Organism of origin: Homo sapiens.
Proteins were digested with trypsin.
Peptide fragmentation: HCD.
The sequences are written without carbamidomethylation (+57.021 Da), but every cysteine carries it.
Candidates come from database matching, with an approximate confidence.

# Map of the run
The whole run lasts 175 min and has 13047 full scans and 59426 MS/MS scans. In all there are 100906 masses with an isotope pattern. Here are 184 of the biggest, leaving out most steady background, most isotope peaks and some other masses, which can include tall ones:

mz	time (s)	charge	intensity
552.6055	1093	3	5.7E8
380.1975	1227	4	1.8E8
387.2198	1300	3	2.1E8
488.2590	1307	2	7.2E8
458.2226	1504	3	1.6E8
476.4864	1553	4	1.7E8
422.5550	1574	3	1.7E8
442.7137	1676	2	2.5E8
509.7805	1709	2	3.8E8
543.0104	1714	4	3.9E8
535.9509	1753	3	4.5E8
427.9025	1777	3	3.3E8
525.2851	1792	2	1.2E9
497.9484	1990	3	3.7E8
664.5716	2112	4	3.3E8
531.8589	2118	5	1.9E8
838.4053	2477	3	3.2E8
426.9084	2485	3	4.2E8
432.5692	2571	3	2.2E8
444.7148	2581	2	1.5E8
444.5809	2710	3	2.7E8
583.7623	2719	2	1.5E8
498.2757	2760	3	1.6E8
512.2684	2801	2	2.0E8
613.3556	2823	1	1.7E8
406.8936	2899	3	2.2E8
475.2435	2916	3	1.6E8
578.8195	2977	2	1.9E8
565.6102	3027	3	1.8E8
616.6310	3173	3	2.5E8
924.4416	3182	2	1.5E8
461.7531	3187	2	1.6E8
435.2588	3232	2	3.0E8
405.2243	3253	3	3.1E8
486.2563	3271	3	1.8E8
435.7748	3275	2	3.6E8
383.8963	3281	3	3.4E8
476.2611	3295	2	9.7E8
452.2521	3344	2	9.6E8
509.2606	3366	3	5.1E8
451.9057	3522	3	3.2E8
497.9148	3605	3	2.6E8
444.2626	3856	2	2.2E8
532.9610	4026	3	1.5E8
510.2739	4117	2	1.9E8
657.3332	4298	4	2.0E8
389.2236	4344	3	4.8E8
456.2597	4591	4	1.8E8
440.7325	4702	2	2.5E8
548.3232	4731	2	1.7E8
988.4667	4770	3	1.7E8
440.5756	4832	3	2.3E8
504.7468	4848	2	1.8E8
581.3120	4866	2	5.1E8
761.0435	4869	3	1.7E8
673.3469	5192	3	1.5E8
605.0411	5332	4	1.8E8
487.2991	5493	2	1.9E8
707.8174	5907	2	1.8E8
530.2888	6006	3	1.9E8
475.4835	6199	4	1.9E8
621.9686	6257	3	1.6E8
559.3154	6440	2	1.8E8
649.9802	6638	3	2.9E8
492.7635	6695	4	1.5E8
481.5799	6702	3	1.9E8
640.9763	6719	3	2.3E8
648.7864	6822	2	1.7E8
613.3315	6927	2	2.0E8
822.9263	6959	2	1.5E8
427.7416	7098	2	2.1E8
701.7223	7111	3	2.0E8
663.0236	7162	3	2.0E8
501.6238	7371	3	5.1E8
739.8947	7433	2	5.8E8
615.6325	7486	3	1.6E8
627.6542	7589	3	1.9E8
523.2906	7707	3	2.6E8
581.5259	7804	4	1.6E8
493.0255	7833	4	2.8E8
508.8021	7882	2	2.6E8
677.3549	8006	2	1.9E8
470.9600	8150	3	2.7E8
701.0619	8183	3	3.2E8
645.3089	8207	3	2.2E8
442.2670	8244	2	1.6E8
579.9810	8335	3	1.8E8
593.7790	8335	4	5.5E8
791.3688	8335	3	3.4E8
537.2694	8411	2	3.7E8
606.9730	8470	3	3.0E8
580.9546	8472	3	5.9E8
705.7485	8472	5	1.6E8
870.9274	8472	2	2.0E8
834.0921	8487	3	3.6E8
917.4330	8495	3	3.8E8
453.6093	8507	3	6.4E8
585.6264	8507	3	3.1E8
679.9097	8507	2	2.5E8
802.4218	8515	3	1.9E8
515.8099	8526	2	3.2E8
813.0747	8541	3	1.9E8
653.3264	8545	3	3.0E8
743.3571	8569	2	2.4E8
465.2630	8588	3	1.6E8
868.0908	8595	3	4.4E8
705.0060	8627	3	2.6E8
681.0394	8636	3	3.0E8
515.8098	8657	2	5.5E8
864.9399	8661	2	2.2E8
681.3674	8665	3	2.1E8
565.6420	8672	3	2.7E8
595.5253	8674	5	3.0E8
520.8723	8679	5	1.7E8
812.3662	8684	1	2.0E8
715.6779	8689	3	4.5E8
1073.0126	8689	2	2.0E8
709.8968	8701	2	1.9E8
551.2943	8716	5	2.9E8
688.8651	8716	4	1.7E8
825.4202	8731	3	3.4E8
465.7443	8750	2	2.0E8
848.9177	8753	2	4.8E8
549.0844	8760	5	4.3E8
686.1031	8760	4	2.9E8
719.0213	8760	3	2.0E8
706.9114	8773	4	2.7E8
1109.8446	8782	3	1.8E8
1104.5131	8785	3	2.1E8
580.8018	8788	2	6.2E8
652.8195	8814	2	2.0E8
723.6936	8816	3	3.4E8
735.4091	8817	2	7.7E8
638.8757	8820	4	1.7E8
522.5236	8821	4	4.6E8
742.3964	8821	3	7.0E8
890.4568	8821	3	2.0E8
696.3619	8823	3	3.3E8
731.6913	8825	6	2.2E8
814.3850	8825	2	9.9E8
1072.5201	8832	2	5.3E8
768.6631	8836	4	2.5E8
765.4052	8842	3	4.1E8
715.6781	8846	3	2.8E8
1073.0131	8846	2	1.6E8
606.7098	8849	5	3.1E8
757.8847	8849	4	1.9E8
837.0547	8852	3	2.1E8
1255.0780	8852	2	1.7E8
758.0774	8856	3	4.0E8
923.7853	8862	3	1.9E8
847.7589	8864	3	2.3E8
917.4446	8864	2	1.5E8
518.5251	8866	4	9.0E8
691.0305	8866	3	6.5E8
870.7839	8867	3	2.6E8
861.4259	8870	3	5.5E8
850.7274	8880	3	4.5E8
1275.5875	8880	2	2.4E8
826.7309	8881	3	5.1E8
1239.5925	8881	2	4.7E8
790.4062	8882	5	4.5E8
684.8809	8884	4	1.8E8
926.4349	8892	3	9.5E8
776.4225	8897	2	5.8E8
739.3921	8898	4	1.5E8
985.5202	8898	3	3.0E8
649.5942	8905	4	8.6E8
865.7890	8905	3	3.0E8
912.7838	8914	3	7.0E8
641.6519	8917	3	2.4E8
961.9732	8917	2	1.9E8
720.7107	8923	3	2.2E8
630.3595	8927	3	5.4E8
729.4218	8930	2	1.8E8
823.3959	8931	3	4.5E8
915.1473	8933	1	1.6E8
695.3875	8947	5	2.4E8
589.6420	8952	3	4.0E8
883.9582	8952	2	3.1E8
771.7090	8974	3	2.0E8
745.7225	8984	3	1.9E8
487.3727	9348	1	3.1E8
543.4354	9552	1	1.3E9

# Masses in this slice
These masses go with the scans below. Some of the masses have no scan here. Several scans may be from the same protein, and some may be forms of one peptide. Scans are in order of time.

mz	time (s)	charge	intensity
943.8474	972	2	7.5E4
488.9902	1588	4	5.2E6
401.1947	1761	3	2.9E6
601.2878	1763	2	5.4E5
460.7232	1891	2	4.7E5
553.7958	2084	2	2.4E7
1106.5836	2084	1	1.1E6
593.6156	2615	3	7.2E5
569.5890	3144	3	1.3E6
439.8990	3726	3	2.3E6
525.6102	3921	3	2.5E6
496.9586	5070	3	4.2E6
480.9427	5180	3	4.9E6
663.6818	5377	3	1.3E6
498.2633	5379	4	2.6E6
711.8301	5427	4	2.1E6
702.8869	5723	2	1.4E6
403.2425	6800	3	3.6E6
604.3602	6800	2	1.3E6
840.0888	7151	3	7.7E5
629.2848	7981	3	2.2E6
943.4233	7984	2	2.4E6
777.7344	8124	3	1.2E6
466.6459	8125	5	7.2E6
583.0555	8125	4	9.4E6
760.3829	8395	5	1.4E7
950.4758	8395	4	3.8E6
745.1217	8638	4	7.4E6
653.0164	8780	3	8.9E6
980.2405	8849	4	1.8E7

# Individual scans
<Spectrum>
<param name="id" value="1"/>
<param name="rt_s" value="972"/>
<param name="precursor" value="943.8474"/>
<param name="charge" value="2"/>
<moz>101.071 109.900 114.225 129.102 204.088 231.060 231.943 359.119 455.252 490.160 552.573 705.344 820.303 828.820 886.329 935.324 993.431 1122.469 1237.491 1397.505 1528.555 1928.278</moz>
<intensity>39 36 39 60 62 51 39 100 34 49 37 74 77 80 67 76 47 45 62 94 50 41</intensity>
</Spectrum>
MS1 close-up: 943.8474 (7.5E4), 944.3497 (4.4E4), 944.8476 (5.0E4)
Candidate peptides:
#1 DDQMCDECQGARCGGK [0.99]
Source protein: Cytoplasmic polyadenylation element-binding protein 2 (CPEB2, Q7Z5Q1)
Assignments: 101.071 (imm. Q), 129.102 (y1-H2O), 231.060 (b2), 359.119 (b3), 490.160 (b4), 705.344 (y7), 820.303 (y14-NH3++), 828.820 (y14++), 886.329 (y15++), 935.324 (prec-NH3++), 993.431 (y9), 1122.469 (y10), 1237.491 (y11), 1397.505 (y12), 1528.555 (y13)

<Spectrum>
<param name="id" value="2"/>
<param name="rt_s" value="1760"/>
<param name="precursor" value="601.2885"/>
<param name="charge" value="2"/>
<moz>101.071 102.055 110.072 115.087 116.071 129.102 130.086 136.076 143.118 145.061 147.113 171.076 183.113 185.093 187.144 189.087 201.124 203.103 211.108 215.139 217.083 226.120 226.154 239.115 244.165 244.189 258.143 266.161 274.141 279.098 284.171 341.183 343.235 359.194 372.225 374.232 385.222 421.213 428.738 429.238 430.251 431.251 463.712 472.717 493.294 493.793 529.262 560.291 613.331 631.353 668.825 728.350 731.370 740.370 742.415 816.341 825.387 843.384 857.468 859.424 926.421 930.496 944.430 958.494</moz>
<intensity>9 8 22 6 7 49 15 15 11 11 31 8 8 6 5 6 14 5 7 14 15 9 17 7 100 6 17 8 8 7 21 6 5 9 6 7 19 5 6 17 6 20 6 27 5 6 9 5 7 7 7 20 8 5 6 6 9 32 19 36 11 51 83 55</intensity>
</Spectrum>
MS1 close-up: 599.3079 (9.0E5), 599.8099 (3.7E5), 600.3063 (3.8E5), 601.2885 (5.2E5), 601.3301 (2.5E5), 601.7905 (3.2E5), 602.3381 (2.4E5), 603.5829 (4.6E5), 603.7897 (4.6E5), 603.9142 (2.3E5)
Candidate peptides:
#1 SGITDDDITHK [0.99]
Source protein: Double C2-like domain-containing protein alpha (DOC2A, Q14183)
Assignments: 110.072 (imm. H), 129.102 (y1-H2O), 130.086 (y1-NH3), 145.061 (b2), 147.113 (y1), 258.143 (b3), 266.161 (y2-H2O), 284.171 (y2), 341.183 (b4-H2O), 359.194 (b4), 385.222 (y3), 463.712 (y8-H2O++), 472.717 (y8++), 529.262 (y9++), 613.331 (y5), 728.350 (y6), 843.384 (y7), 926.421 (y8-H2O), 944.430 (y8)

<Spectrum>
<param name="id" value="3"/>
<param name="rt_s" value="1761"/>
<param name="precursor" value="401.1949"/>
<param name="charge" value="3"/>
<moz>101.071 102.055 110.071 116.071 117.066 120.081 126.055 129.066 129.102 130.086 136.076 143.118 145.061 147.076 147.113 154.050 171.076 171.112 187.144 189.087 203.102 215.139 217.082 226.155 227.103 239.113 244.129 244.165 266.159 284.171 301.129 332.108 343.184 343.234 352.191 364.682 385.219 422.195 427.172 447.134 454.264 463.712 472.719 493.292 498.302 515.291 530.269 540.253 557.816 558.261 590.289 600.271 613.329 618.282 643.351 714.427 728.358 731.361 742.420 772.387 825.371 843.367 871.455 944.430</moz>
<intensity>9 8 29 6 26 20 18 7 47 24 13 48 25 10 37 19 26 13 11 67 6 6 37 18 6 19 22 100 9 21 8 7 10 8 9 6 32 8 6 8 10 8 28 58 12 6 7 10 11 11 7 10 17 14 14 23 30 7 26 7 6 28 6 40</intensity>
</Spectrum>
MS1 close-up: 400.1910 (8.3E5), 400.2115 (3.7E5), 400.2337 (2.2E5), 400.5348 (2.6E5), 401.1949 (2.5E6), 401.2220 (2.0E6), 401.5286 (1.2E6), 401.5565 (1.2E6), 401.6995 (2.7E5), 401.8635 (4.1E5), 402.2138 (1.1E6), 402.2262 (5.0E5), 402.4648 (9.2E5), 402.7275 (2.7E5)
The same neutral mass as scan 2, in a different charge state and at about the same time. Recurring here: scan 2's b2, y1, y2, y3, y5, y6, y8 and y8++.
Candidate peptides:
#1 SGITDDDITHK [0.99]
Source protein: Double C2-like domain-containing protein alpha (DOC2A, Q14183)
Assignments: 110.071 (imm. H), 117.066 (a2), 129.102 (y1-H2O), 130.086 (y1-NH3), 145.061 (b2), 147.113 (y1), 266.159 (y2-H2O), 284.171 (y2), 332.108 (internal TDD), 364.682 (y6++), 385.219 (y3), 422.195 (y7++), 447.134 (internal TDDD), 463.712 (y8-H2O++), 472.719 (y8++), 498.302 (y4), 613.329 (y5), 728.358 (y6), 825.371 (y7-H2O), 944.430 (y8)

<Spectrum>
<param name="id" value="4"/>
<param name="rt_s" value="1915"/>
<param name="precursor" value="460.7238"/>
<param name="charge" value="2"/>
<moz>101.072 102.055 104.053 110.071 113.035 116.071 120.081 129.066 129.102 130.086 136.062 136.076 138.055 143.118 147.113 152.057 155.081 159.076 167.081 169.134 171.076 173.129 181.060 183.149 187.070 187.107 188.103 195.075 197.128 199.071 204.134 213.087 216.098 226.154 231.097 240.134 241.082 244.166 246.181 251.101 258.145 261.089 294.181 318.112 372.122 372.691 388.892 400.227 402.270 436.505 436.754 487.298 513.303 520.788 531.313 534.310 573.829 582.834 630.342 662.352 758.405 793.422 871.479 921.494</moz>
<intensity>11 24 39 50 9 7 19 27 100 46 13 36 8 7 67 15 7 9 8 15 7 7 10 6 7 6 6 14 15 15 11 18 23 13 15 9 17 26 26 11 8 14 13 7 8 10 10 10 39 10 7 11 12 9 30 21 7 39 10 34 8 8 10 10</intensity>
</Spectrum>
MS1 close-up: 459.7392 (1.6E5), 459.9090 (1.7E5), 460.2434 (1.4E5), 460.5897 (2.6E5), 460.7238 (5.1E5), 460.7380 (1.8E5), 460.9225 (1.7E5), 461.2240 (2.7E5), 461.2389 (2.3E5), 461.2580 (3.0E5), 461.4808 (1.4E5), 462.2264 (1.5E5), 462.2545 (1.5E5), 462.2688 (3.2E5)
Candidate peptides:
#1 EEMEGVVK [0.99]
Source protein: Serine/threonine-protein kinase TBK1 (TBK1, Q9UHD2)
Assignments: 102.055 (a1), 104.053 (imm. M), 129.102 (y1-H2O), 130.086 (y1-NH3), 147.113 (y1), 231.097 (a2), 241.082 (b2-H2O), 246.181 (y2), 318.112 (internal MEG), 372.122 (b3-H2O), 402.270 (y4), 513.303 (y5-H2O), 531.313 (y5), 662.352 (y6)

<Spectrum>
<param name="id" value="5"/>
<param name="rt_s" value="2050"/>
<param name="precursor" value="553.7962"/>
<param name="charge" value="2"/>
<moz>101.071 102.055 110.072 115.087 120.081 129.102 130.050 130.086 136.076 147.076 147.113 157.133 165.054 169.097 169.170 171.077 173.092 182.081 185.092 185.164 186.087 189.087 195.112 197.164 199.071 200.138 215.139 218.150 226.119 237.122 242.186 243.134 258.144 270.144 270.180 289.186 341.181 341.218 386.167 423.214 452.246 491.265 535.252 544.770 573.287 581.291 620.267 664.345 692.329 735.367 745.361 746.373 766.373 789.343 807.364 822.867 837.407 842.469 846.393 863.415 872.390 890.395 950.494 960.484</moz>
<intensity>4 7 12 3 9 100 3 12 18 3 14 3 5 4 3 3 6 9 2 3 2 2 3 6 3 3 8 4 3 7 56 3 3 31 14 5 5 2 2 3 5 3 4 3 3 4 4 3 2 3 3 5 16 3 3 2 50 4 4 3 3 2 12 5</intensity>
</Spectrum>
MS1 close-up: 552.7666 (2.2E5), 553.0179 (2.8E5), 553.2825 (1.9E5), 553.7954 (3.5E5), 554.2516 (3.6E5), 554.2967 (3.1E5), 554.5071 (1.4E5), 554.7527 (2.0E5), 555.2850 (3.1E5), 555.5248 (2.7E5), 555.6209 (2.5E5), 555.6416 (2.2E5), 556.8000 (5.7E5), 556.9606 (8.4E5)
Candidate peptides:
#1 TYLRPDVDK [0.90]
Source protein: Double C2-like domain-containing protein alpha (DOC2A, Q14183) (or a close relative)
Assignments: 129.102 (y1-H2O), 130.086 (y1-NH3), 136.076 (imm. Y), 147.113 (y1), 237.122 (a2), 573.287 (y5), 746.373 (b6), 842.469 (y7), 960.484 (b8)

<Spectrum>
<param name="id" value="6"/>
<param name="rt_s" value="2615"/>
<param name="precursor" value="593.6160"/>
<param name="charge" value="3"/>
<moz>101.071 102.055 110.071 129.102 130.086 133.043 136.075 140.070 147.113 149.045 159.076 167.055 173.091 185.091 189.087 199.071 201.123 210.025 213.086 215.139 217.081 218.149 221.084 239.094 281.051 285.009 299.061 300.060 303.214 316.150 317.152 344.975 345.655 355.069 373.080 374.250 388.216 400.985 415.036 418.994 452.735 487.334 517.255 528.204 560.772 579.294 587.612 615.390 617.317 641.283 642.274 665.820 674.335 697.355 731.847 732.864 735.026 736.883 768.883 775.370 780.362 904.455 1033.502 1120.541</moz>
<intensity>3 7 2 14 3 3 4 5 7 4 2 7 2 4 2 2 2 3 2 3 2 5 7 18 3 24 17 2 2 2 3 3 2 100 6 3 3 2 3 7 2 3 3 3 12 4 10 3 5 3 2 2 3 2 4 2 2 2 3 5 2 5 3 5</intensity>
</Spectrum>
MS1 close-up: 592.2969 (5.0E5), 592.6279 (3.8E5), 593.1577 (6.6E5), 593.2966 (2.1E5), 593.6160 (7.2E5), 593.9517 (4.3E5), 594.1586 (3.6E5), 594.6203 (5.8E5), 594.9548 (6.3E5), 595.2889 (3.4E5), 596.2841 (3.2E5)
Candidate peptides:
#1 QTSDNLSEECQLARK [0.99]
Source protein: Aftiphilin (AFTPH, Q6ULP2)
Assignments: 101.071 (a1), 102.055 (imm. E), 129.102 (y1-H2O), 130.086 (y1-NH3), 133.043 (imm. C(cam)), 147.113 (y1), 213.086 (b2-NH3), 303.214 (y2), 374.250 (y3), 388.216 (y6++), 452.735 (y7++), 487.334 (y4), 517.255 (y8++), 528.204 (b5-H2O), 560.772 (y9++), 587.612 (prec-H2O+++), 615.390 (y5), 617.317 (y10++), 641.283 (b6-H2O), 642.274 (b6-NH3), 665.820 (y11-NH3++), 674.335 (y11++), 731.847 (y12++), 775.370 (y13++), 904.455 (y7), 1033.502 (y8), 1120.541 (y9)

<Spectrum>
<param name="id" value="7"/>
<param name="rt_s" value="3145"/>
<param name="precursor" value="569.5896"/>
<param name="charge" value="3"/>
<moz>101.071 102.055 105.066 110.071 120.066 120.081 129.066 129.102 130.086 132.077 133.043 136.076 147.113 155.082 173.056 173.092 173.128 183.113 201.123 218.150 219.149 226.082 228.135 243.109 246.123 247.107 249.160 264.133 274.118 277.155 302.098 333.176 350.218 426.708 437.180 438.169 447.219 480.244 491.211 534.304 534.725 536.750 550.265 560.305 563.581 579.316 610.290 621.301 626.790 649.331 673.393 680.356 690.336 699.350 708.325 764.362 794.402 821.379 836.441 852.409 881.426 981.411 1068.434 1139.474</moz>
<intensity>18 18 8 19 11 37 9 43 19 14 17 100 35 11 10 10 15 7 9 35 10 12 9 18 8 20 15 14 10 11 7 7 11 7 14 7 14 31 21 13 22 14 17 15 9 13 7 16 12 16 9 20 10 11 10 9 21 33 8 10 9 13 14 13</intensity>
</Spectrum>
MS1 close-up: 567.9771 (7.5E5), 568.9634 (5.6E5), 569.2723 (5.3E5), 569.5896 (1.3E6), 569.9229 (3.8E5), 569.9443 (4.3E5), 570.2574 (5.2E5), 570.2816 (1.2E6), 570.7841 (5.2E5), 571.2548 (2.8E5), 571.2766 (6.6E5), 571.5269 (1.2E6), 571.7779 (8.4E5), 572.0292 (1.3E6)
Candidate peptides:
#1 QYYLASCGDDCKVK [0.99]
Source protein: EARP and GARP complex-interacting protein 1 (EIPR1, Q53HC9)
Assignments: 101.071 (a1), 129.102 (y1-H2O), 130.086 (y1-NH3), 133.043 (imm. C(cam)), 136.076 (imm. Y), 147.113 (y1), 173.056 (internal GD), 249.160 (internal YL-CO), 264.133 (a2), 274.118 (b2-H2O), 277.155 (internal YL), 437.180 (b3-H2O), 438.169 (b3-NH3), 491.211 (y8++), 534.304 (y4), 534.725 (y9++), 550.265 (b4-H2O), 563.581 (prec-H2O+++), 621.301 (b5-H2O), 626.790 (y11++), 649.331 (y5), 708.325 (y12++), 764.362 (y6), 821.379 (y7), 981.411 (y8), 1068.434 (y9), 1139.474 (y10)

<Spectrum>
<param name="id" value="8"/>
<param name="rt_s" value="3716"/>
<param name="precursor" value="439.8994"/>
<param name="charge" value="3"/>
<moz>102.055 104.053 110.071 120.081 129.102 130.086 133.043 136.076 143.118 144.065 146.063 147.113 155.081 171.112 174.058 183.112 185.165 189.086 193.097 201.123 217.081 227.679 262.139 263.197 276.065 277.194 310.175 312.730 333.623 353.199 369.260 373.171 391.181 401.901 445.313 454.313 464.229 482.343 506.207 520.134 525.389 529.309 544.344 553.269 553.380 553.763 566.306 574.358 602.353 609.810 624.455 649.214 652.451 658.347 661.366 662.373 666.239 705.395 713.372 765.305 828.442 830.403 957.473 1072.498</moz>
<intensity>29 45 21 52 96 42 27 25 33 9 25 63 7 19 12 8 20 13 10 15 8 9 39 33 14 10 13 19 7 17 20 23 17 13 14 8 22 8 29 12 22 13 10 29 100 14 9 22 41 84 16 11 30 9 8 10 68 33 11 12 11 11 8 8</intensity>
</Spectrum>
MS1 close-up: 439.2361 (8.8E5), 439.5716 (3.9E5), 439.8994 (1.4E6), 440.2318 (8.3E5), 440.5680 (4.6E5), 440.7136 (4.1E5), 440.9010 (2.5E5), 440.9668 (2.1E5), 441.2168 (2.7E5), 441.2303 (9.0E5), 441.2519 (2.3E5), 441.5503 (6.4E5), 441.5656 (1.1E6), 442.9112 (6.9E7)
Candidate peptides:
#1 VLRIAVCDEDK [0.99]
Source protein: Double C2-like domain-containing protein alpha (DOC2A, Q14183)
Assignments: 102.055 (imm. E), 129.102 (y1-H2O), 130.086 (y1-NH3), 133.043 (imm. C(cam)), 143.118 (internal AV-CO), 147.113 (y1), 171.112 (internal AV), 185.165 (a2), 262.139 (y2), 276.065 (internal CD), 277.194 (b5++), 333.623 (y5++), 369.260 (b3), 373.171 (y3-H2O), 391.181 (y3), 454.313 (internal LRIA), 482.343 (b4), 506.207 (y4), 520.134 (internal CDED), 525.389 (a5), 553.269 (y9++), 553.380 (b5), 609.810 (y10++), 624.455 (a6), 649.214 (y5-NH3), 652.451 (b6), 666.239 (y5), 765.305 (y6)

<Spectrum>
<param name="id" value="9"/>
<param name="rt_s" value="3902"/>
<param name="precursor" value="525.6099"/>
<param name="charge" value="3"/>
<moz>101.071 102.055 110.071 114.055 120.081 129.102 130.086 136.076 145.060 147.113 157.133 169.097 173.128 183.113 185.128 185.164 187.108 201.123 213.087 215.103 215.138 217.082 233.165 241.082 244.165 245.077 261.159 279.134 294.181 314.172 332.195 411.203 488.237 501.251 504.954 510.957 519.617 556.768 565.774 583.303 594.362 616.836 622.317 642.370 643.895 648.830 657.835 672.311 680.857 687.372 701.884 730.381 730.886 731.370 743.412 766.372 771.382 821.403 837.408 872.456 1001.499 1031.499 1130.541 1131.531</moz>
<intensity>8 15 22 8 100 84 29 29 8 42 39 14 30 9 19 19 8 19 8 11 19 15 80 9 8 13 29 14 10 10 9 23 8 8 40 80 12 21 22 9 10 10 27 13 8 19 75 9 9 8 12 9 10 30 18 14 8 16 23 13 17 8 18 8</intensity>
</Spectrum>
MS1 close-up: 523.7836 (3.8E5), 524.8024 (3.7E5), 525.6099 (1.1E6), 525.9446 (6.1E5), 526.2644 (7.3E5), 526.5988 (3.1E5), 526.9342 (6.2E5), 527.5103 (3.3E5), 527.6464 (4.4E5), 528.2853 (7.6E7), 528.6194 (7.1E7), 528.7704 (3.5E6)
Candidate peptides:
#1 LFAIEEETTTRHK [0.99]
Source protein: Serine/threonine-protein kinase TBK1 (TBK1, Q9UHD2)
Assignments: 102.055 (imm. E), 110.071 (imm. H), 120.081 (imm. F), 129.102 (y1-H2O), 130.086 (y1-NH3), 147.113 (y1), 157.133 (internal AI-CO), 185.128 (internal AI), 233.165 (a2), 261.159 (b2), 314.172 (internal AIE), 332.195 (b3), 501.251 (y8++), 556.768 (y9-H2O++), 565.774 (y9++), 622.317 (y10++), 642.370 (y5), 648.830 (y11-H2O++), 657.835 (y11++), 731.370 (y12++), 743.412 (y6), 872.456 (y7), 1001.499 (y8), 1130.541 (y9)

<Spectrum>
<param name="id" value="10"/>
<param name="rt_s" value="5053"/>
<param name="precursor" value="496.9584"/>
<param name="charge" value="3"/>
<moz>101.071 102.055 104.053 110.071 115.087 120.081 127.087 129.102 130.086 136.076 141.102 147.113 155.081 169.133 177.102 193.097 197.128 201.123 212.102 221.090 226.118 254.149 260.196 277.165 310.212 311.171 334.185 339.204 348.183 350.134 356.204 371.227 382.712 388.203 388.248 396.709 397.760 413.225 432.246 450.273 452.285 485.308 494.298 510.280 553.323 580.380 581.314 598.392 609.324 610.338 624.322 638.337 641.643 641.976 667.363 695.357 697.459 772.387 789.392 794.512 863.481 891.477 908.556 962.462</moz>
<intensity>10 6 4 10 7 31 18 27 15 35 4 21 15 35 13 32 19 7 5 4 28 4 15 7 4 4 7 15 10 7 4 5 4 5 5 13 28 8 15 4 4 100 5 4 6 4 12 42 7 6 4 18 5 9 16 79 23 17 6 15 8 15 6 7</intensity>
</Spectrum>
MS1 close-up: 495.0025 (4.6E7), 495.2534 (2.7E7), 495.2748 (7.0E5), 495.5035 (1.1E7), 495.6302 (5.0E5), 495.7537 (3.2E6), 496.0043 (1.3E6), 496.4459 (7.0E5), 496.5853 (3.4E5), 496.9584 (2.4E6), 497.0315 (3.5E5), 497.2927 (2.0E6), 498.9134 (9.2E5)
Candidate peptides:
#1 AQRGPAGGPVLPQLK [0.99]
Source protein: Ras and Rab interactor 1 (RIN1, Q13671)
Assignments: 101.071 (imm. Q), 127.087 (internal GP-CO), 129.102 (y1-H2O), 130.086 (y1-NH3), 147.113 (y1), 155.081 (internal GP), 169.133 (internal PV-CO), 197.128 (internal PV), 212.102 (internal GGP), 226.118 (internal PQ), 254.149 (internal GPV), 260.196 (y2), 310.212 (internal PVL), 311.171 (internal GGPV), 339.204 (internal LPQ), 348.183 (b8++), 356.204 (b3), 371.227 (y3-NH3), 396.709 (b9++), 397.760 (y7++), 413.225 (b4), 452.285 (internal LPQL), 485.308 (y4), 510.280 (b5), 553.323 (a6), 581.314 (b6), 598.392 (y5), 610.338 (a7), 638.337 (b7), 667.363 (a8), 695.357 (b8), 697.459 (y6), 794.512 (y7), 863.481 (a10), 891.477 (b10), 908.556 (y9)

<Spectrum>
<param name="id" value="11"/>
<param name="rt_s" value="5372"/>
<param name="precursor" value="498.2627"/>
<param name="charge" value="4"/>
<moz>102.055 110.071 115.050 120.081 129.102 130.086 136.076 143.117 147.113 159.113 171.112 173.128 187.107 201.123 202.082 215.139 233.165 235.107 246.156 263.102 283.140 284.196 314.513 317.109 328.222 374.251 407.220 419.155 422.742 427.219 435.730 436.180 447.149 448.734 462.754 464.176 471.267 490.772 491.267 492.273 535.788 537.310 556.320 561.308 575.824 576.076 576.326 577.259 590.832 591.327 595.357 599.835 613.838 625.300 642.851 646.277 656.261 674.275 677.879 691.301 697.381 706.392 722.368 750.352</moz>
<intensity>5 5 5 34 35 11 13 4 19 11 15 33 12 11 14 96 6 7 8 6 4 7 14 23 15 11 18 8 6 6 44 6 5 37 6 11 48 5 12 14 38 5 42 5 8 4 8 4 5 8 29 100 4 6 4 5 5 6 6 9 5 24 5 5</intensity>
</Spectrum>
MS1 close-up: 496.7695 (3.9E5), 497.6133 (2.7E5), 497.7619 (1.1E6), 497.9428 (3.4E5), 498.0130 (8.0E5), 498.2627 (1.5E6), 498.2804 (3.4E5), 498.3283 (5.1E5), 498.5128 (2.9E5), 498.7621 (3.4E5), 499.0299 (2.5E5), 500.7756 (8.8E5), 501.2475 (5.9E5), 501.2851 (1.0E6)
Candidate peptides:
#1 SNDFIGGVSLGPGARGEARK via the M+2 peak [0.99]
Source protein: Double C2-like domain-containing protein alpha (DOC2A, Q14183)
Assignments: 102.055 (imm. E), 115.050 (internal GG), 120.081 (imm. F), 129.102 (y1-H2O), 130.086 (y1-NH3), 143.117 (internal IG-CO), 147.113 (y1), 159.113 (internal VS-CO), 171.112 (internal IG), 173.128 (internal SL-CO), 187.107 (internal VS), 201.123 (internal SL), 202.082 (b2), 235.107 (internal DF-CO), 263.102 (internal DF), 283.140 (internal GPGA), 314.513 (y9+++), 317.109 (b3), 374.251 (y3), 422.742 (y8++), 436.180 (a4), 447.149 (b4-NH3), 462.754 (y9-NH3++), 464.176 (b4), 471.267 (y9++), 490.772 (y10-H2O++), 491.267 (y10-NH3++), 556.320 (y11++), 577.259 (b5), 590.832 (y12-H2O++), 591.327 (y12-NH3++), 599.835 (y12++), 674.275 (b7-NH3), 677.879 (y14++), 691.301 (b7), 697.381 (y15-H2O++), 706.392 (y15++)

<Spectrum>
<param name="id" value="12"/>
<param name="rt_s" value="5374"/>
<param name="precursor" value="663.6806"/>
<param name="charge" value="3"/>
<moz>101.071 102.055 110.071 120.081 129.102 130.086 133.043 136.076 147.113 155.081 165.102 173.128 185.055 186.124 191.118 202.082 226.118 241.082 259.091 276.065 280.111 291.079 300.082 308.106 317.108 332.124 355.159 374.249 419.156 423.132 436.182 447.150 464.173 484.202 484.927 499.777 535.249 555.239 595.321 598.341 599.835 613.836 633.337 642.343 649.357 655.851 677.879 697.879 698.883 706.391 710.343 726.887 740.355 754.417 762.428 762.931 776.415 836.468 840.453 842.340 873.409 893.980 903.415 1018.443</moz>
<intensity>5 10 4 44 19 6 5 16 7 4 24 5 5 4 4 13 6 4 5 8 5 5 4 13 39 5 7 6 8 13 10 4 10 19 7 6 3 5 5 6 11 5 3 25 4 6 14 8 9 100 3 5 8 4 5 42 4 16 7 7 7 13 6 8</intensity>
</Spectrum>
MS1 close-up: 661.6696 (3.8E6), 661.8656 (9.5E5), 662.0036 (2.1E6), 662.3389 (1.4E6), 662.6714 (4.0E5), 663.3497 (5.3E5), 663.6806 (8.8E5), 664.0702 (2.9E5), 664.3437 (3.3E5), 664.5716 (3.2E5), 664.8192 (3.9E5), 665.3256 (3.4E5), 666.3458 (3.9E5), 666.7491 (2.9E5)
Candidate peptides:
#1 SNDFIGGVSLGPGARGEARK via the M+1 peak [0.90]
Source protein: Double C2-like domain-containing protein alpha (DOC2A, Q14183)
Assignments: 102.055 (imm. E), 120.081 (imm. F), 129.102 (y1-H2O), 130.086 (y1-NH3), 147.113 (y1), 155.081 (internal GP), 185.055 (b2-NH3), 202.082 (b2), 226.118 (internal PGA), 300.082 (b3-NH3), 317.108 (b3), 374.249 (y3), 436.182 (a4), 447.150 (b4-NH3), 464.173 (b4), 499.777 (y10++), 599.835 (y12++), 677.879 (y14++), 697.879 (y15-NH3++), 706.391 (y15++), 754.417 (y16-NH3++), 762.931 (y16++), 836.468 (y17++), 893.980 (y18++)

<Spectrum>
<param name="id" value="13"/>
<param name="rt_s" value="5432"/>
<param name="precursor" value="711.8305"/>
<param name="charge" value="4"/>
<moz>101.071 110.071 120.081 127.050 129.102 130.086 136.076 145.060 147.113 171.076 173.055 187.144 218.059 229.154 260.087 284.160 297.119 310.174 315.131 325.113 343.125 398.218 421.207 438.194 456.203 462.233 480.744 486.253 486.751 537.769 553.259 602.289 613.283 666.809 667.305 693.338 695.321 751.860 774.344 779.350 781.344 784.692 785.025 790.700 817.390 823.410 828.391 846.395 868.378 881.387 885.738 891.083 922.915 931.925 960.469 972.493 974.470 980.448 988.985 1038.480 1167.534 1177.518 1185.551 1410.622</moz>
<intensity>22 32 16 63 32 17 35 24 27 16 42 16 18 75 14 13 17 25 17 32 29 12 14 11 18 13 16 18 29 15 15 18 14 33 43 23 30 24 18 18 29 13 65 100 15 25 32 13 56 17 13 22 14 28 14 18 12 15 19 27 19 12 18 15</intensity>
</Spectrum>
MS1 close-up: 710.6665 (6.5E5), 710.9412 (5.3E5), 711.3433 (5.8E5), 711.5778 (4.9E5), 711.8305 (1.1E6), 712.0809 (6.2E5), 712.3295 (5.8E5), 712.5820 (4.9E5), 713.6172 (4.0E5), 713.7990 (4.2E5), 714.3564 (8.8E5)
Candidate peptides:
#1 GDSTLPMNRNPLHNEEGLSNNDQYK via the M+1 peak [0.99]
Source protein: Glutamate receptor ionotropic, NMDA 2A (GRIN2A, Q12879)
Assignments: 101.071 (imm. Q), 110.071 (imm. H), 129.102 (y1-H2O), 130.086 (y1-NH3), 136.076 (imm. Y), 145.060 (a2), 147.113 (y1), 173.055 (b2), 260.087 (b3), 310.174 (y2), 343.125 (b4-H2O), 421.207 (y3-NH3), 456.203 (b5-H2O), 553.259 (y4), 613.283 (internal PMNRN), 667.305 (y5), 774.344 (y13++), 781.344 (y6), 790.700 (y20+++), 828.391 (y21+++), 868.378 (y7), 891.083 (y23+++), 922.915 (b17-H2O++), 931.925 (b17++), 1038.480 (y9), 1167.534 (y10), 1185.551 (y20++), 1410.622 (y12)

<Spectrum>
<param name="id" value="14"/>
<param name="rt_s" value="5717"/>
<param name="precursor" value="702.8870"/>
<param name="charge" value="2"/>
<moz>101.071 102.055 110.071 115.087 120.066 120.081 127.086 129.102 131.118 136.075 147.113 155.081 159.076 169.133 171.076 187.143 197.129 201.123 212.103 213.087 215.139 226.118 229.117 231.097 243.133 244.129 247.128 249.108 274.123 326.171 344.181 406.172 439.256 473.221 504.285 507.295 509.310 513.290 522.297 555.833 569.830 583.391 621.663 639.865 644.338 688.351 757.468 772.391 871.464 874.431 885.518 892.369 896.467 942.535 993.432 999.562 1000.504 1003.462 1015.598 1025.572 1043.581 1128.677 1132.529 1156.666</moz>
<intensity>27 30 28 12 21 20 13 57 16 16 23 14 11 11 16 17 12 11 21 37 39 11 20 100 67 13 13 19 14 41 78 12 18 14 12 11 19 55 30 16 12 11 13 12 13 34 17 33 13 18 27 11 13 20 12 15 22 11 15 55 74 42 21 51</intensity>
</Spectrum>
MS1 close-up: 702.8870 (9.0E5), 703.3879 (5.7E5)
Candidate peptides:
#1 LLRLSSSQGTIET [0.99]
Source protein: Serine/threonine-protein kinase TBK1 (TBK1, Q9UHD2)
Assignments: 101.071 (imm. Q), 102.055 (y1-H2O), 120.066 (y1), 231.097 (y2-H2O), 249.108 (y2), 344.181 (y3-H2O), 513.290 (b10-H2O++), 522.297 (b10++), 569.830 (b11-H2O++), 583.391 (b5), 885.518 (b8), 942.535 (b9), 1025.572 (b10-H2O), 1043.581 (b10), 1128.677 (a11), 1156.666 (b11)

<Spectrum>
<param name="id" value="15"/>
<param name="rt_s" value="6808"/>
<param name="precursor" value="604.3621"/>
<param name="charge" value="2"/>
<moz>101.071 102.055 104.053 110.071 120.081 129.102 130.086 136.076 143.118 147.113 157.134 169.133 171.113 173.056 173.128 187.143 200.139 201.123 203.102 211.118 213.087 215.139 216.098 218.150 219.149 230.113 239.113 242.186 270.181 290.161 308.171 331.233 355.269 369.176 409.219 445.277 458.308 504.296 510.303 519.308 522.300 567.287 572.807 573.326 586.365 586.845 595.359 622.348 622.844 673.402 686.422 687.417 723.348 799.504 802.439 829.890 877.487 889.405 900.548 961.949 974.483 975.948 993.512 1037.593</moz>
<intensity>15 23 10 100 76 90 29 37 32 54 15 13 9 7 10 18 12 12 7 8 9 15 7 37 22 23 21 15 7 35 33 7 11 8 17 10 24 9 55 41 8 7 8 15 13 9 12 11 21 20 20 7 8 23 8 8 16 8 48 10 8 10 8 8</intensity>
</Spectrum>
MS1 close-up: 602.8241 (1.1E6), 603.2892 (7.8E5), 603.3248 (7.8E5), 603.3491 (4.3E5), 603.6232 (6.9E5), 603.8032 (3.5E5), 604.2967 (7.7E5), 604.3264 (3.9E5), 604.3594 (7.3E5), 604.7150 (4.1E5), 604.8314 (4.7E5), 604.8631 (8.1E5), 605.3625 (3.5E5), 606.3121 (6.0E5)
Candidate peptides:
#1 GIHTLLQNLAK [0.99]
Source protein: BDNF/NT-3 growth factors receptor (NTRK2, Q16620)
Assignments: 101.071 (imm. Q), 110.071 (imm. H), 129.102 (y1-H2O), 130.086 (y1-NH3), 143.118 (a2), 147.113 (y1), 171.113 (b2), 187.143 (internal TL-CO), 200.139 (y2-H2O), 201.123 (y2-NH3), 211.118 (internal HT-CO), 215.139 (internal TL), 218.150 (y2), 239.113 (internal HT), 290.161 (b3-H2O), 308.171 (b3), 331.233 (y3), 409.219 (b4), 445.277 (y4), 504.296 (b5-H2O), 510.303 (y9-H2O++), 519.308 (y9++), 522.300 (b5), 595.359 (prec-H2O++), 686.422 (y6), 799.504 (y7), 877.487 (b8), 900.548 (y8)

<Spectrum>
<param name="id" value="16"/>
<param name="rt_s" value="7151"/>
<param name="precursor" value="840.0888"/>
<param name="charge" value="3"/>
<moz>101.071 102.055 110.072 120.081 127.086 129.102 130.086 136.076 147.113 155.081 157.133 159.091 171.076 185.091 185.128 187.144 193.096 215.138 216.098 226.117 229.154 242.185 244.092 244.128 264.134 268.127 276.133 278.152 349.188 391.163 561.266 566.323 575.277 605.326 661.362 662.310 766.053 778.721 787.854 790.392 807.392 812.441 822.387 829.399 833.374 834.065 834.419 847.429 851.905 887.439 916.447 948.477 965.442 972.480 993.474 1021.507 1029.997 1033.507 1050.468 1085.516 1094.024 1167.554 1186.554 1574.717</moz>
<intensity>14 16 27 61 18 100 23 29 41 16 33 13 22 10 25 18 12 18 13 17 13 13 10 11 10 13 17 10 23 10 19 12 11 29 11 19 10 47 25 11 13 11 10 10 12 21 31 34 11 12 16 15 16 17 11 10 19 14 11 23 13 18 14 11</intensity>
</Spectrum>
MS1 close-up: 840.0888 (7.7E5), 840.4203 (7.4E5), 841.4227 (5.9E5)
Candidate peptides:
#1 ALFQDIKKPAEDEWGKTPDAMK [0.99]
Source protein: Ferritin light chain (FTL, P02792)
Assignments: 101.071 (imm. Q), 102.055 (imm. E), 120.081 (imm. F), 129.102 (y1-H2O), 130.086 (y1-NH3), 147.113 (y1), 157.133 (a2), 159.091 (imm. W), 185.128 (b2), 216.098 (internal QD-CO), 242.185 (internal IK), 244.092 (internal QD), 276.133 (internal FQ), 278.152 (y2), 349.188 (y3), 561.266 (y5), 575.277 (b5), 662.310 (y6), 787.854 (y14++), 790.392 (y7), 834.419 (prec-NH3+++), 847.429 (y8), 851.905 (y15++), 972.480 (y17++), 1021.507 (y18-NH3++), 1029.997 (y18++), 1033.507 (y9), 1085.516 (y19-NH3++), 1094.024 (y19++), 1167.554 (y20++), 1186.554 (b21++), 1574.717 (y14)

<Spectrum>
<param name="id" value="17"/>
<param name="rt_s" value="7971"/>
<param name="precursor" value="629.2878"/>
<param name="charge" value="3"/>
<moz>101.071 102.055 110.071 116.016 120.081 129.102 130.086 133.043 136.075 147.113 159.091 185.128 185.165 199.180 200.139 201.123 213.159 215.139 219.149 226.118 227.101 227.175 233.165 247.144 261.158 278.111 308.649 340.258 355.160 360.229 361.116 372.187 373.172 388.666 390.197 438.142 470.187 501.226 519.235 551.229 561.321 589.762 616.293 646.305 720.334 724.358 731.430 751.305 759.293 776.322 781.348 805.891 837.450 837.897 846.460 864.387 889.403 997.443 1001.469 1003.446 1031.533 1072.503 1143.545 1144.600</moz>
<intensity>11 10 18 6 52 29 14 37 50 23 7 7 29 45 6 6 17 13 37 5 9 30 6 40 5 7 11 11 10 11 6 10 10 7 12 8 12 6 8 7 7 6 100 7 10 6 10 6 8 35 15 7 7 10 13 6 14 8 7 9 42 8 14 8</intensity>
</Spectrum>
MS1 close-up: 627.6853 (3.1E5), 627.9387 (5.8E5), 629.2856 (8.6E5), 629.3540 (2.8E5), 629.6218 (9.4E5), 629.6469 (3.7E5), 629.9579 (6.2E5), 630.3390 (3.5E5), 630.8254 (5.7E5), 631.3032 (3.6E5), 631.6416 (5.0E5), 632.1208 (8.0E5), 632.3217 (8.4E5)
Candidate peptides:
#1 VFLAECYNLCPEQDK [0.99]
Source protein: BDNF/NT-3 growth factors receptor (NTRK2, Q16620)
Assignments: 101.071 (imm. Q), 102.055 (imm. E), 120.081 (imm. F), 129.102 (y1-H2O), 130.086 (y1-NH3), 133.043 (imm. C(cam)), 136.075 (imm. Y), 147.113 (y1), 185.128 (internal LA), 219.149 (a2), 227.101 (internal PE), 233.165 (internal FL-CO), 247.144 (b2), 261.158 (internal FL), 278.111 (internal YN), 308.649 (y5++), 355.160 (internal PEQ), 360.229 (b3), 361.116 (internal AEC), 372.187 (y3-H2O), 373.172 (y3-NH3), 388.666 (y6++), 390.197 (y3), 438.142 (internal CYN), 470.187 (internal PEQD), 501.226 (y4-H2O), 519.235 (y4), 551.229 (internal CYNL), 616.293 (y5), 720.334 (b6), 759.293 (y6-NH3), 776.322 (y6), 889.403 (y7), 997.443 (b8), 1003.446 (y8)

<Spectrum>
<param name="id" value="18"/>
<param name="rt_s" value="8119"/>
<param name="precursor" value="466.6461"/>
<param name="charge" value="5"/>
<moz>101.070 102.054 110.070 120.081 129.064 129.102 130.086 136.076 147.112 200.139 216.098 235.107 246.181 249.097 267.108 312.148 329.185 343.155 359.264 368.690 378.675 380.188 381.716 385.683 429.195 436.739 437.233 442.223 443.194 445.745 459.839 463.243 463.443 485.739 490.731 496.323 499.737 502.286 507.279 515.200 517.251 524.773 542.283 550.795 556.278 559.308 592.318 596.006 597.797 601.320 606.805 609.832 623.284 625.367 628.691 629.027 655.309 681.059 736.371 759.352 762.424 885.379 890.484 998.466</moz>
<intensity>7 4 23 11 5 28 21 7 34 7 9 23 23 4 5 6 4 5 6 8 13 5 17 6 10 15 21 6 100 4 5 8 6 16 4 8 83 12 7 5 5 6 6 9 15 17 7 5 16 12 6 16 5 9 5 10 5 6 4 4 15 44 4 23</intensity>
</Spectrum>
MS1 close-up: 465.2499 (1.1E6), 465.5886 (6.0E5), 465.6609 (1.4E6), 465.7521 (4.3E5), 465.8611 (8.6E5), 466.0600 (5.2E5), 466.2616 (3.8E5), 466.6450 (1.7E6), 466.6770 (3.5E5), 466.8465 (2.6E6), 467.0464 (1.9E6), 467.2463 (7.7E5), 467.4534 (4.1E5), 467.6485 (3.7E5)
Candidate peptides:
#1 DFHREAELLTNLQHEHIVK [0.99]
Source protein: BDNF/NT-3 growth factors receptor (NTRK2, Q16620)
Assignments: 101.070 (imm. Q), 102.054 (imm. E), 110.070 (imm. H), 120.081 (imm. F), 129.102 (y1-H2O), 130.086 (y1-NH3), 147.112 (y1), 216.098 (internal TN), 235.107 (a2), 246.181 (y2), 249.097 (internal HE-H2O), 267.108 (internal HE), 343.155 (b5++), 359.264 (y3), 378.675 (b6++), 381.716 (y6++), 436.739 (y7-H2O++), 437.233 (y7-NH3++), 443.194 (b7++), 445.745 (y7++), 463.243 (prec-NH3^5), 463.443 (prec-NH3^5 isotope), 490.731 (b8-H2O++), 496.323 (y4), 499.737 (b8++), 502.286 (y8++), 517.251 (internal HEHI), 550.795 (y9-NH3++), 556.278 (b9++), 559.308 (y9++), 597.797 (b10-H2O++), 601.320 (y10-NH3++), 606.805 (b10++), 609.832 (y10++), 625.367 (y5), 655.309 (b11-NH3++), 762.424 (y6), 885.379 (b7), 890.484 (y7), 998.466 (b8)

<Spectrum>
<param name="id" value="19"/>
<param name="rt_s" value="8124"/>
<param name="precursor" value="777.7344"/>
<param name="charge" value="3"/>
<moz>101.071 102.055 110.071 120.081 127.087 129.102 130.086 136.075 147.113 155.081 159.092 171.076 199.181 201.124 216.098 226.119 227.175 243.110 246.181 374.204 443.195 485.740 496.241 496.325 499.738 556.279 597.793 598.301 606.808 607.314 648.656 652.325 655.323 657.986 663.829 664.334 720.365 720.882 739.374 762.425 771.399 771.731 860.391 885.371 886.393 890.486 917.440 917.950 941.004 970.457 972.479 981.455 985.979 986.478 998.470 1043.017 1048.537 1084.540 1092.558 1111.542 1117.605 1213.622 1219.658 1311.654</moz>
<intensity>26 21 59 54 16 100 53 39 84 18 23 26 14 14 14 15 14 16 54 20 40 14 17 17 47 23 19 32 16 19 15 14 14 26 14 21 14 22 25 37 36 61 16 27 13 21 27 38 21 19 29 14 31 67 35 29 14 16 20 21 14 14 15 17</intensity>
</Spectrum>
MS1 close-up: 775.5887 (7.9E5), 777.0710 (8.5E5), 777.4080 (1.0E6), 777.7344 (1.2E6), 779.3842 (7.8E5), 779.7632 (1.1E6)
Candidate peptides:
#1 DFHREAELLTNLQHEHIVK via the M+2 peak [0.70]
#2 DFHREAELLTNLQ(deam)HEHIVK via the M+1 peak [0.10]
#3 DFHREAELLTN(deam)LQHEHIVK via the M+1 peak [0.10]
A deamidated peptide is hard to tell from a heavier isotope of the unmodified one.
Source protein: BDNF/NT-3 growth factors receptor (NTRK2, Q16620)
Assignments under the best match: 101.071 (imm. Q), 102.055 (imm. E), 110.071 (imm. H), 120.081 (imm. F), 129.102 (y1-H2O), 130.086 (y1-NH3), 147.113 (y1), 199.181 (internal LL-CO), 216.098 (internal TN), 227.175 (internal LL), 246.181 (y2), 443.195 (b7++), 496.325 (y4), 499.738 (b8++), 556.279 (b9++), 597.793 (b10-H2O++), 598.301 (b10-NH3++), 606.808 (b10++), 607.314 (b10++ isotope), 655.323 (b11-NH3++), 663.829 (b11++), 664.334 (b11++ isotope), 720.365 (b12++), 762.425 (y6), 771.399 (prec-NH3+++), 771.731 (prec-NH3+++ isotope), 885.371 (b7), 890.486 (y7), 917.440 (b15++), 917.950 (b15++ isotope), 981.455 (b8-NH3), 985.979 (b16++), 986.478 (b16++ isotope), 998.470 (b8), 1111.542 (b9), 1117.605 (y9)

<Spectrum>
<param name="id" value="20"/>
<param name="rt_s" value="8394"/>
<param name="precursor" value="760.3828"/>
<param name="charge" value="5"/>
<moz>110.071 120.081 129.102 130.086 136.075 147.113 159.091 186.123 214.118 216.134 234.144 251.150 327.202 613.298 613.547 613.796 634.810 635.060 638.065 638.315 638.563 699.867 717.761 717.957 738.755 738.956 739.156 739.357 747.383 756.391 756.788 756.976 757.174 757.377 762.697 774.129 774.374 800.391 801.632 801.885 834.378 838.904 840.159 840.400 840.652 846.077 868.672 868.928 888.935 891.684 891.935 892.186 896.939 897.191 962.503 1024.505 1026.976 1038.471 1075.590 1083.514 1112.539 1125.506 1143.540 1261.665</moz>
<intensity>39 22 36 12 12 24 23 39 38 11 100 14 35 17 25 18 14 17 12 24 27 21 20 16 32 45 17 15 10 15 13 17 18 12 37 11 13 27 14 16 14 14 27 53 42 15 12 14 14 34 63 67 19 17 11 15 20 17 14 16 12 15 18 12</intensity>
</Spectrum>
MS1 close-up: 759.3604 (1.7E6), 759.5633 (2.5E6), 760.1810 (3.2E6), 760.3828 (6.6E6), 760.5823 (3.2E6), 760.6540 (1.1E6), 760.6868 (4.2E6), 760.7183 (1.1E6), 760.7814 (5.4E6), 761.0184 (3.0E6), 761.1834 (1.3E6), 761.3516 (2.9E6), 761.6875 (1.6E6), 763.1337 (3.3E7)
Candidate peptides:
#1 NVLLHQAGEIWHISASPADRGVLTTCYNRTSDSK via the M+1 peak [0.90]
Source protein: EARP and GARP complex-interacting protein 1 (EIPR1, Q53HC9)
Assignments: 110.071 (imm. H), 129.102 (y1-H2O), 130.086 (y1-NH3), 136.075 (imm. Y), 147.113 (y1), 159.091 (imm. W), 186.123 (a2), 214.118 (b2), 216.134 (y2-H2O), 234.144 (y2), 327.202 (b3), 699.867 (b12++), 762.697 (y21+++), 800.391 (y22+++), 846.077 (y23+++), 962.503 (b9), 1075.590 (b10), 1143.540 (y21++), 1261.665 (b11)

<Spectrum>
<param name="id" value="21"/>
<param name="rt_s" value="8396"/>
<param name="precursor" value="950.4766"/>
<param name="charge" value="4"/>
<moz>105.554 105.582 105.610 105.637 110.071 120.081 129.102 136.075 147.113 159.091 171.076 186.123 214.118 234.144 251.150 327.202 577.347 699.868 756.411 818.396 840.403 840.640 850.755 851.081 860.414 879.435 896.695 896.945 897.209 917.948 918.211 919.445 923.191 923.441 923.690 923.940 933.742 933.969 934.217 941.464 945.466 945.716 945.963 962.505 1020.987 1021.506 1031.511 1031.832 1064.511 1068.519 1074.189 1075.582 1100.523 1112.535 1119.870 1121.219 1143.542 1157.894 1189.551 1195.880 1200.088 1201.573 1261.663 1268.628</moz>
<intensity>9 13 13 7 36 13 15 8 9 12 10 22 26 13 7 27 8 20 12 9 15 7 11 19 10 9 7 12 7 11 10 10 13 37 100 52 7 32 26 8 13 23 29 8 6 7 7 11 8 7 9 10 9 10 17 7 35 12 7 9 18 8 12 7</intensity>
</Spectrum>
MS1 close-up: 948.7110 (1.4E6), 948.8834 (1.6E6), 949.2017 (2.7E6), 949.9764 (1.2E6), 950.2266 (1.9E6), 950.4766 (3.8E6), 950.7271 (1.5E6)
Candidate peptides:
#1 NVLLHQAGEIWHISASPADRGVLTTCYNRTSDSK via the M+2 peak [0.90]
Source protein: EARP and GARP complex-interacting protein 1 (EIPR1, Q53HC9)
Assignments: 110.071 (imm. H), 129.102 (y1-H2O), 136.075 (imm. Y), 147.113 (y1), 159.091 (imm. W), 186.123 (a2), 214.118 (b2), 234.144 (y2), 327.202 (b3), 577.347 (b5), 699.868 (b12++), 756.411 (b13++), 879.435 (y15++), 896.695 (y32++++), 896.945 (y32++++ isotope), 945.466 (prec-H2O++++), 945.716 (prec-NH3++++), 945.963 (prec-NH3++++ isotope), 962.505 (b9), 1020.987 (y18++), 1031.511 (y28+++), 1064.511 (y19++), 1074.189 (y29+++), 1075.582 (b10), 1119.870 (y30+++), 1121.219 (b30+++), 1143.542 (y21++), 1200.088 (y22++), 1261.663 (b11), 1268.628 (y23++)

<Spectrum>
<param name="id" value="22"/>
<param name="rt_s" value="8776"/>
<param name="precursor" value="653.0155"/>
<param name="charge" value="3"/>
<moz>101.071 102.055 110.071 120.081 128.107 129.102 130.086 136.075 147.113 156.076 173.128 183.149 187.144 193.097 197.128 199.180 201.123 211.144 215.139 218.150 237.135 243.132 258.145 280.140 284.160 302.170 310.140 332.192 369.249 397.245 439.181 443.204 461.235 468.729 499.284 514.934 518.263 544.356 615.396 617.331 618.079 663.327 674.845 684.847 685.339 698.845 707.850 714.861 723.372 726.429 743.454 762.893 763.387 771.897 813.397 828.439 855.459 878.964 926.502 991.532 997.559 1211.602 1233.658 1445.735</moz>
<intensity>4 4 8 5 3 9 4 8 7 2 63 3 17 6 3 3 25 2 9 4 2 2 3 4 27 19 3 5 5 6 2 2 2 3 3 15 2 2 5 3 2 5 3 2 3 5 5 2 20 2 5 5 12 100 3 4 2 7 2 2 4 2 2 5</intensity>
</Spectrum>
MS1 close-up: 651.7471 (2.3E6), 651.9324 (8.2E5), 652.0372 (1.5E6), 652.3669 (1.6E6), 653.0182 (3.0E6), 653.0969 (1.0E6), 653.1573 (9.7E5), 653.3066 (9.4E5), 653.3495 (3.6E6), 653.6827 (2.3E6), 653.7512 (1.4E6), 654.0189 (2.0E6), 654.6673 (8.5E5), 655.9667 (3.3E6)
Candidate peptides:
#1 SITLPPDEIFRNLENAK [0.99]
Source protein: 4'-phosphopantetheine phosphatase (PANK4, Q9NVE7)
Assignments: 102.055 (imm. E), 120.081 (imm. F), 129.102 (y1-H2O), 130.086 (y1-NH3), 147.113 (y1), 173.128 (a2), 183.149 (internal LP-CO), 187.144 (internal IT-CO), 197.128 (internal IT-H2O), 201.123 (b2), 211.144 (internal LP), 215.139 (internal IT), 218.150 (y2), 243.132 (internal EI), 284.160 (b3-H2O), 302.170 (b3), 310.140 (internal PPD), 332.192 (y3), 397.245 (b4-H2O), 439.181 (internal PPDE), 461.235 (y4), 617.331 (y10++), 674.845 (y11++), 714.861 (y12-NH3++), 723.372 (y12++), 762.893 (y13-H2O++), 763.387 (y13-NH3++), 771.897 (y13++), 828.439 (y14++), 878.964 (y15++), 926.502 (y16-H2O++), 991.532 (y8), 1233.658 (y10), 1445.735 (y12)

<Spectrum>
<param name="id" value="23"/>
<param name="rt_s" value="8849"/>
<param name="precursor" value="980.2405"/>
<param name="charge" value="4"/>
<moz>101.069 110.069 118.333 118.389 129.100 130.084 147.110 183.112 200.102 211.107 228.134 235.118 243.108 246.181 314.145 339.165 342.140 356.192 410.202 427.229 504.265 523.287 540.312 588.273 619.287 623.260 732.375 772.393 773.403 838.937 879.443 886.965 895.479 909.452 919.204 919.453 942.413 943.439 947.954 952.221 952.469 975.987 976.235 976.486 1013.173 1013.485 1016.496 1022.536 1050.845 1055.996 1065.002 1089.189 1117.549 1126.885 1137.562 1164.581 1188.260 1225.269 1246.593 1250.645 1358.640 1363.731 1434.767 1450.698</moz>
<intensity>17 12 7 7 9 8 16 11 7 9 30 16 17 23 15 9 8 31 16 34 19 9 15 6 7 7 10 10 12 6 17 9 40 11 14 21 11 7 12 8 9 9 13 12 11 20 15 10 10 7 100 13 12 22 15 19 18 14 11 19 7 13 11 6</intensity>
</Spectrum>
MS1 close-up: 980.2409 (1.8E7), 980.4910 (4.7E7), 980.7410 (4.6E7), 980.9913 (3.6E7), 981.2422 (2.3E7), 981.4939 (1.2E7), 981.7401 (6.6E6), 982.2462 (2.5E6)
Candidate peptides:
#1 LNQALLDLHALGSARTDPHLCDFLETHFLDEEVK [0.99]
Source protein: Ferritin light chain (FTL, P02792)
Assignments: 101.069 (imm. Q), 110.069 (imm. H), 130.084 (y1-NH3), 147.110 (y1), 200.102 (internal QA), 211.107 (b2-NH3), 228.134 (b2), 235.118 (internal PH), 243.108 (internal NQ), 246.181 (y2), 314.145 (internal NQA), 339.165 (b3-NH3), 356.192 (b3), 410.202 (b4-NH3), 427.229 (b4), 504.265 (y4), 523.287 (b5-NH3), 540.312 (b5), 619.287 (y5), 623.260 (internal PHLCD), 732.375 (y6), 879.443 (y7), 886.965 (b17-NH3++), 895.479 (b17++), 947.954 (y15++), 975.987 (prec-NH3++++), 976.235 (prec-NH3++++ isotope), 976.486 (prec-NH3++++ 2nd isotope), 1016.496 (y8), 1050.845 (y27+++), 1055.996 (y17-H2O++), 1065.002 (y17++), 1089.189 (y28+++), 1117.549 (y9), 1126.885 (y29+++), 1164.581 (y30+++), 1188.260 (y31+++), 1246.593 (y10), 1358.640 (y23++), 1450.698 (y25++)

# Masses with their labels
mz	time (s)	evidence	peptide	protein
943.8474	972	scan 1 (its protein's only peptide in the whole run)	DDQMCDECQGARCGGK	CPEB2 (rests on one peptide)
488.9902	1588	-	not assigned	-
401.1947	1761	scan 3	SGITDDDITHK	DOC2A
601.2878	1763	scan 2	SGITDDDITHK	DOC2A
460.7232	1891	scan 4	EEMEGVVK	TBK1
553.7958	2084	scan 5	TYLRPDVDK	DOC2A (or a close relative)
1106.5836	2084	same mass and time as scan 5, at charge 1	TYLRPDVDK	DOC2A (or a close relative)
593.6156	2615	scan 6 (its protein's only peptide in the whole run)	QTSDNLSEECQLARK	AFTPH (rests on one peptide)
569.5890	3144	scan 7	QYYLASCGDDCKVK	EIPR1
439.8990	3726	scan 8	VLRIAVCDEDK	DOC2A
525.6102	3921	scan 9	LFAIEEETTTRHK	TBK1
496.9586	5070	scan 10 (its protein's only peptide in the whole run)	AQRGPAGGPVLPQLK	RIN1 (rests on one peptide)
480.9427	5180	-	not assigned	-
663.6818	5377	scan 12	SNDFIGGVSLGPGARGEARK via the M+1 peak	DOC2A
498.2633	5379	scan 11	SNDFIGGVSLGPGARGEARK via the M+2 peak	DOC2A
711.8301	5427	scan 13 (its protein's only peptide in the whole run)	GDSTLPMNRNPLHNEEGLSNNDQYK via the M+1 peak	GRIN2A (rests on one peptide)
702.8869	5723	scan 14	LLRLSSSQGTIET	TBK1
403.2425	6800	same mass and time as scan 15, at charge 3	GIHTLLQNLAK	NTRK2
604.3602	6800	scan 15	GIHTLLQNLAK	NTRK2
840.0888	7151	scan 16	ALFQDIKKPAEDEWGKTPDAMK	FTL
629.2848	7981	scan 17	VFLAECYNLCPEQDK	NTRK2
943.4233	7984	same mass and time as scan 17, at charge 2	VFLAECYNLCPEQDK	NTRK2
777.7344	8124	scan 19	DFHREAELLTNLQHEHIVK via the M+2 peak (uncertain)	NTRK2
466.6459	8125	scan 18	DFHREAELLTNLQHEHIVK	NTRK2
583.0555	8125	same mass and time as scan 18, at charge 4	DFHREAELLTNLQHEHIVK	NTRK2
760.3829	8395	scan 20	NVLLHQAGEIWHISASPADRGVLTTCYNRTSDSK via the M+1 peak	EIPR1
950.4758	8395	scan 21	NVLLHQAGEIWHISASPADRGVLTTCYNRTSDSK via the M+2 peak	EIPR1
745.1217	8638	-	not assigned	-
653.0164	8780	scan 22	SITLPPDEIFRNLENAK	PANK4
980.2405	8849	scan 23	LNQALLDLHALGSARTDPHLCDFLETHFLDEEVK	FTL

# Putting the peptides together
- Scans 2, 3, 5, 8, 11 and 12: 4 peptides of Double C2-like domain-containing protein alpha (DOC2A, Q14183). These scans cover residues 163-184, 293-301 and 348-367 of its 400 residues. 1 of the peptides could also come from a close relative.
- Scans 4, 9 and 14: 3 peptides of Serine/threonine-protein kinase TBK1 (TBK1, Q9UHD2). These scans cover residues 70-82, 505-517 and 695-702 of its 729 residues.
- Scans 7, 20 and 21: 2 peptides of EARP and GARP complex-interacting protein 1 (EIPR1, Q53HC9). These scans cover residues 58-91 and 241-254 of its 387 residues.
- Scans 15, 17, 18 and 19: 3 peptides of BDNF/NT-3 growth factors receptor (NTRK2, Q16620). These scans cover residues 552-566, 584-602 and 802-812 of its 822 residues.
- Scans 16 and 23: 2 peptides of Ferritin light chain (FTL, P02792). These scans cover residues 77-98 and 107-140 of its 175 residues.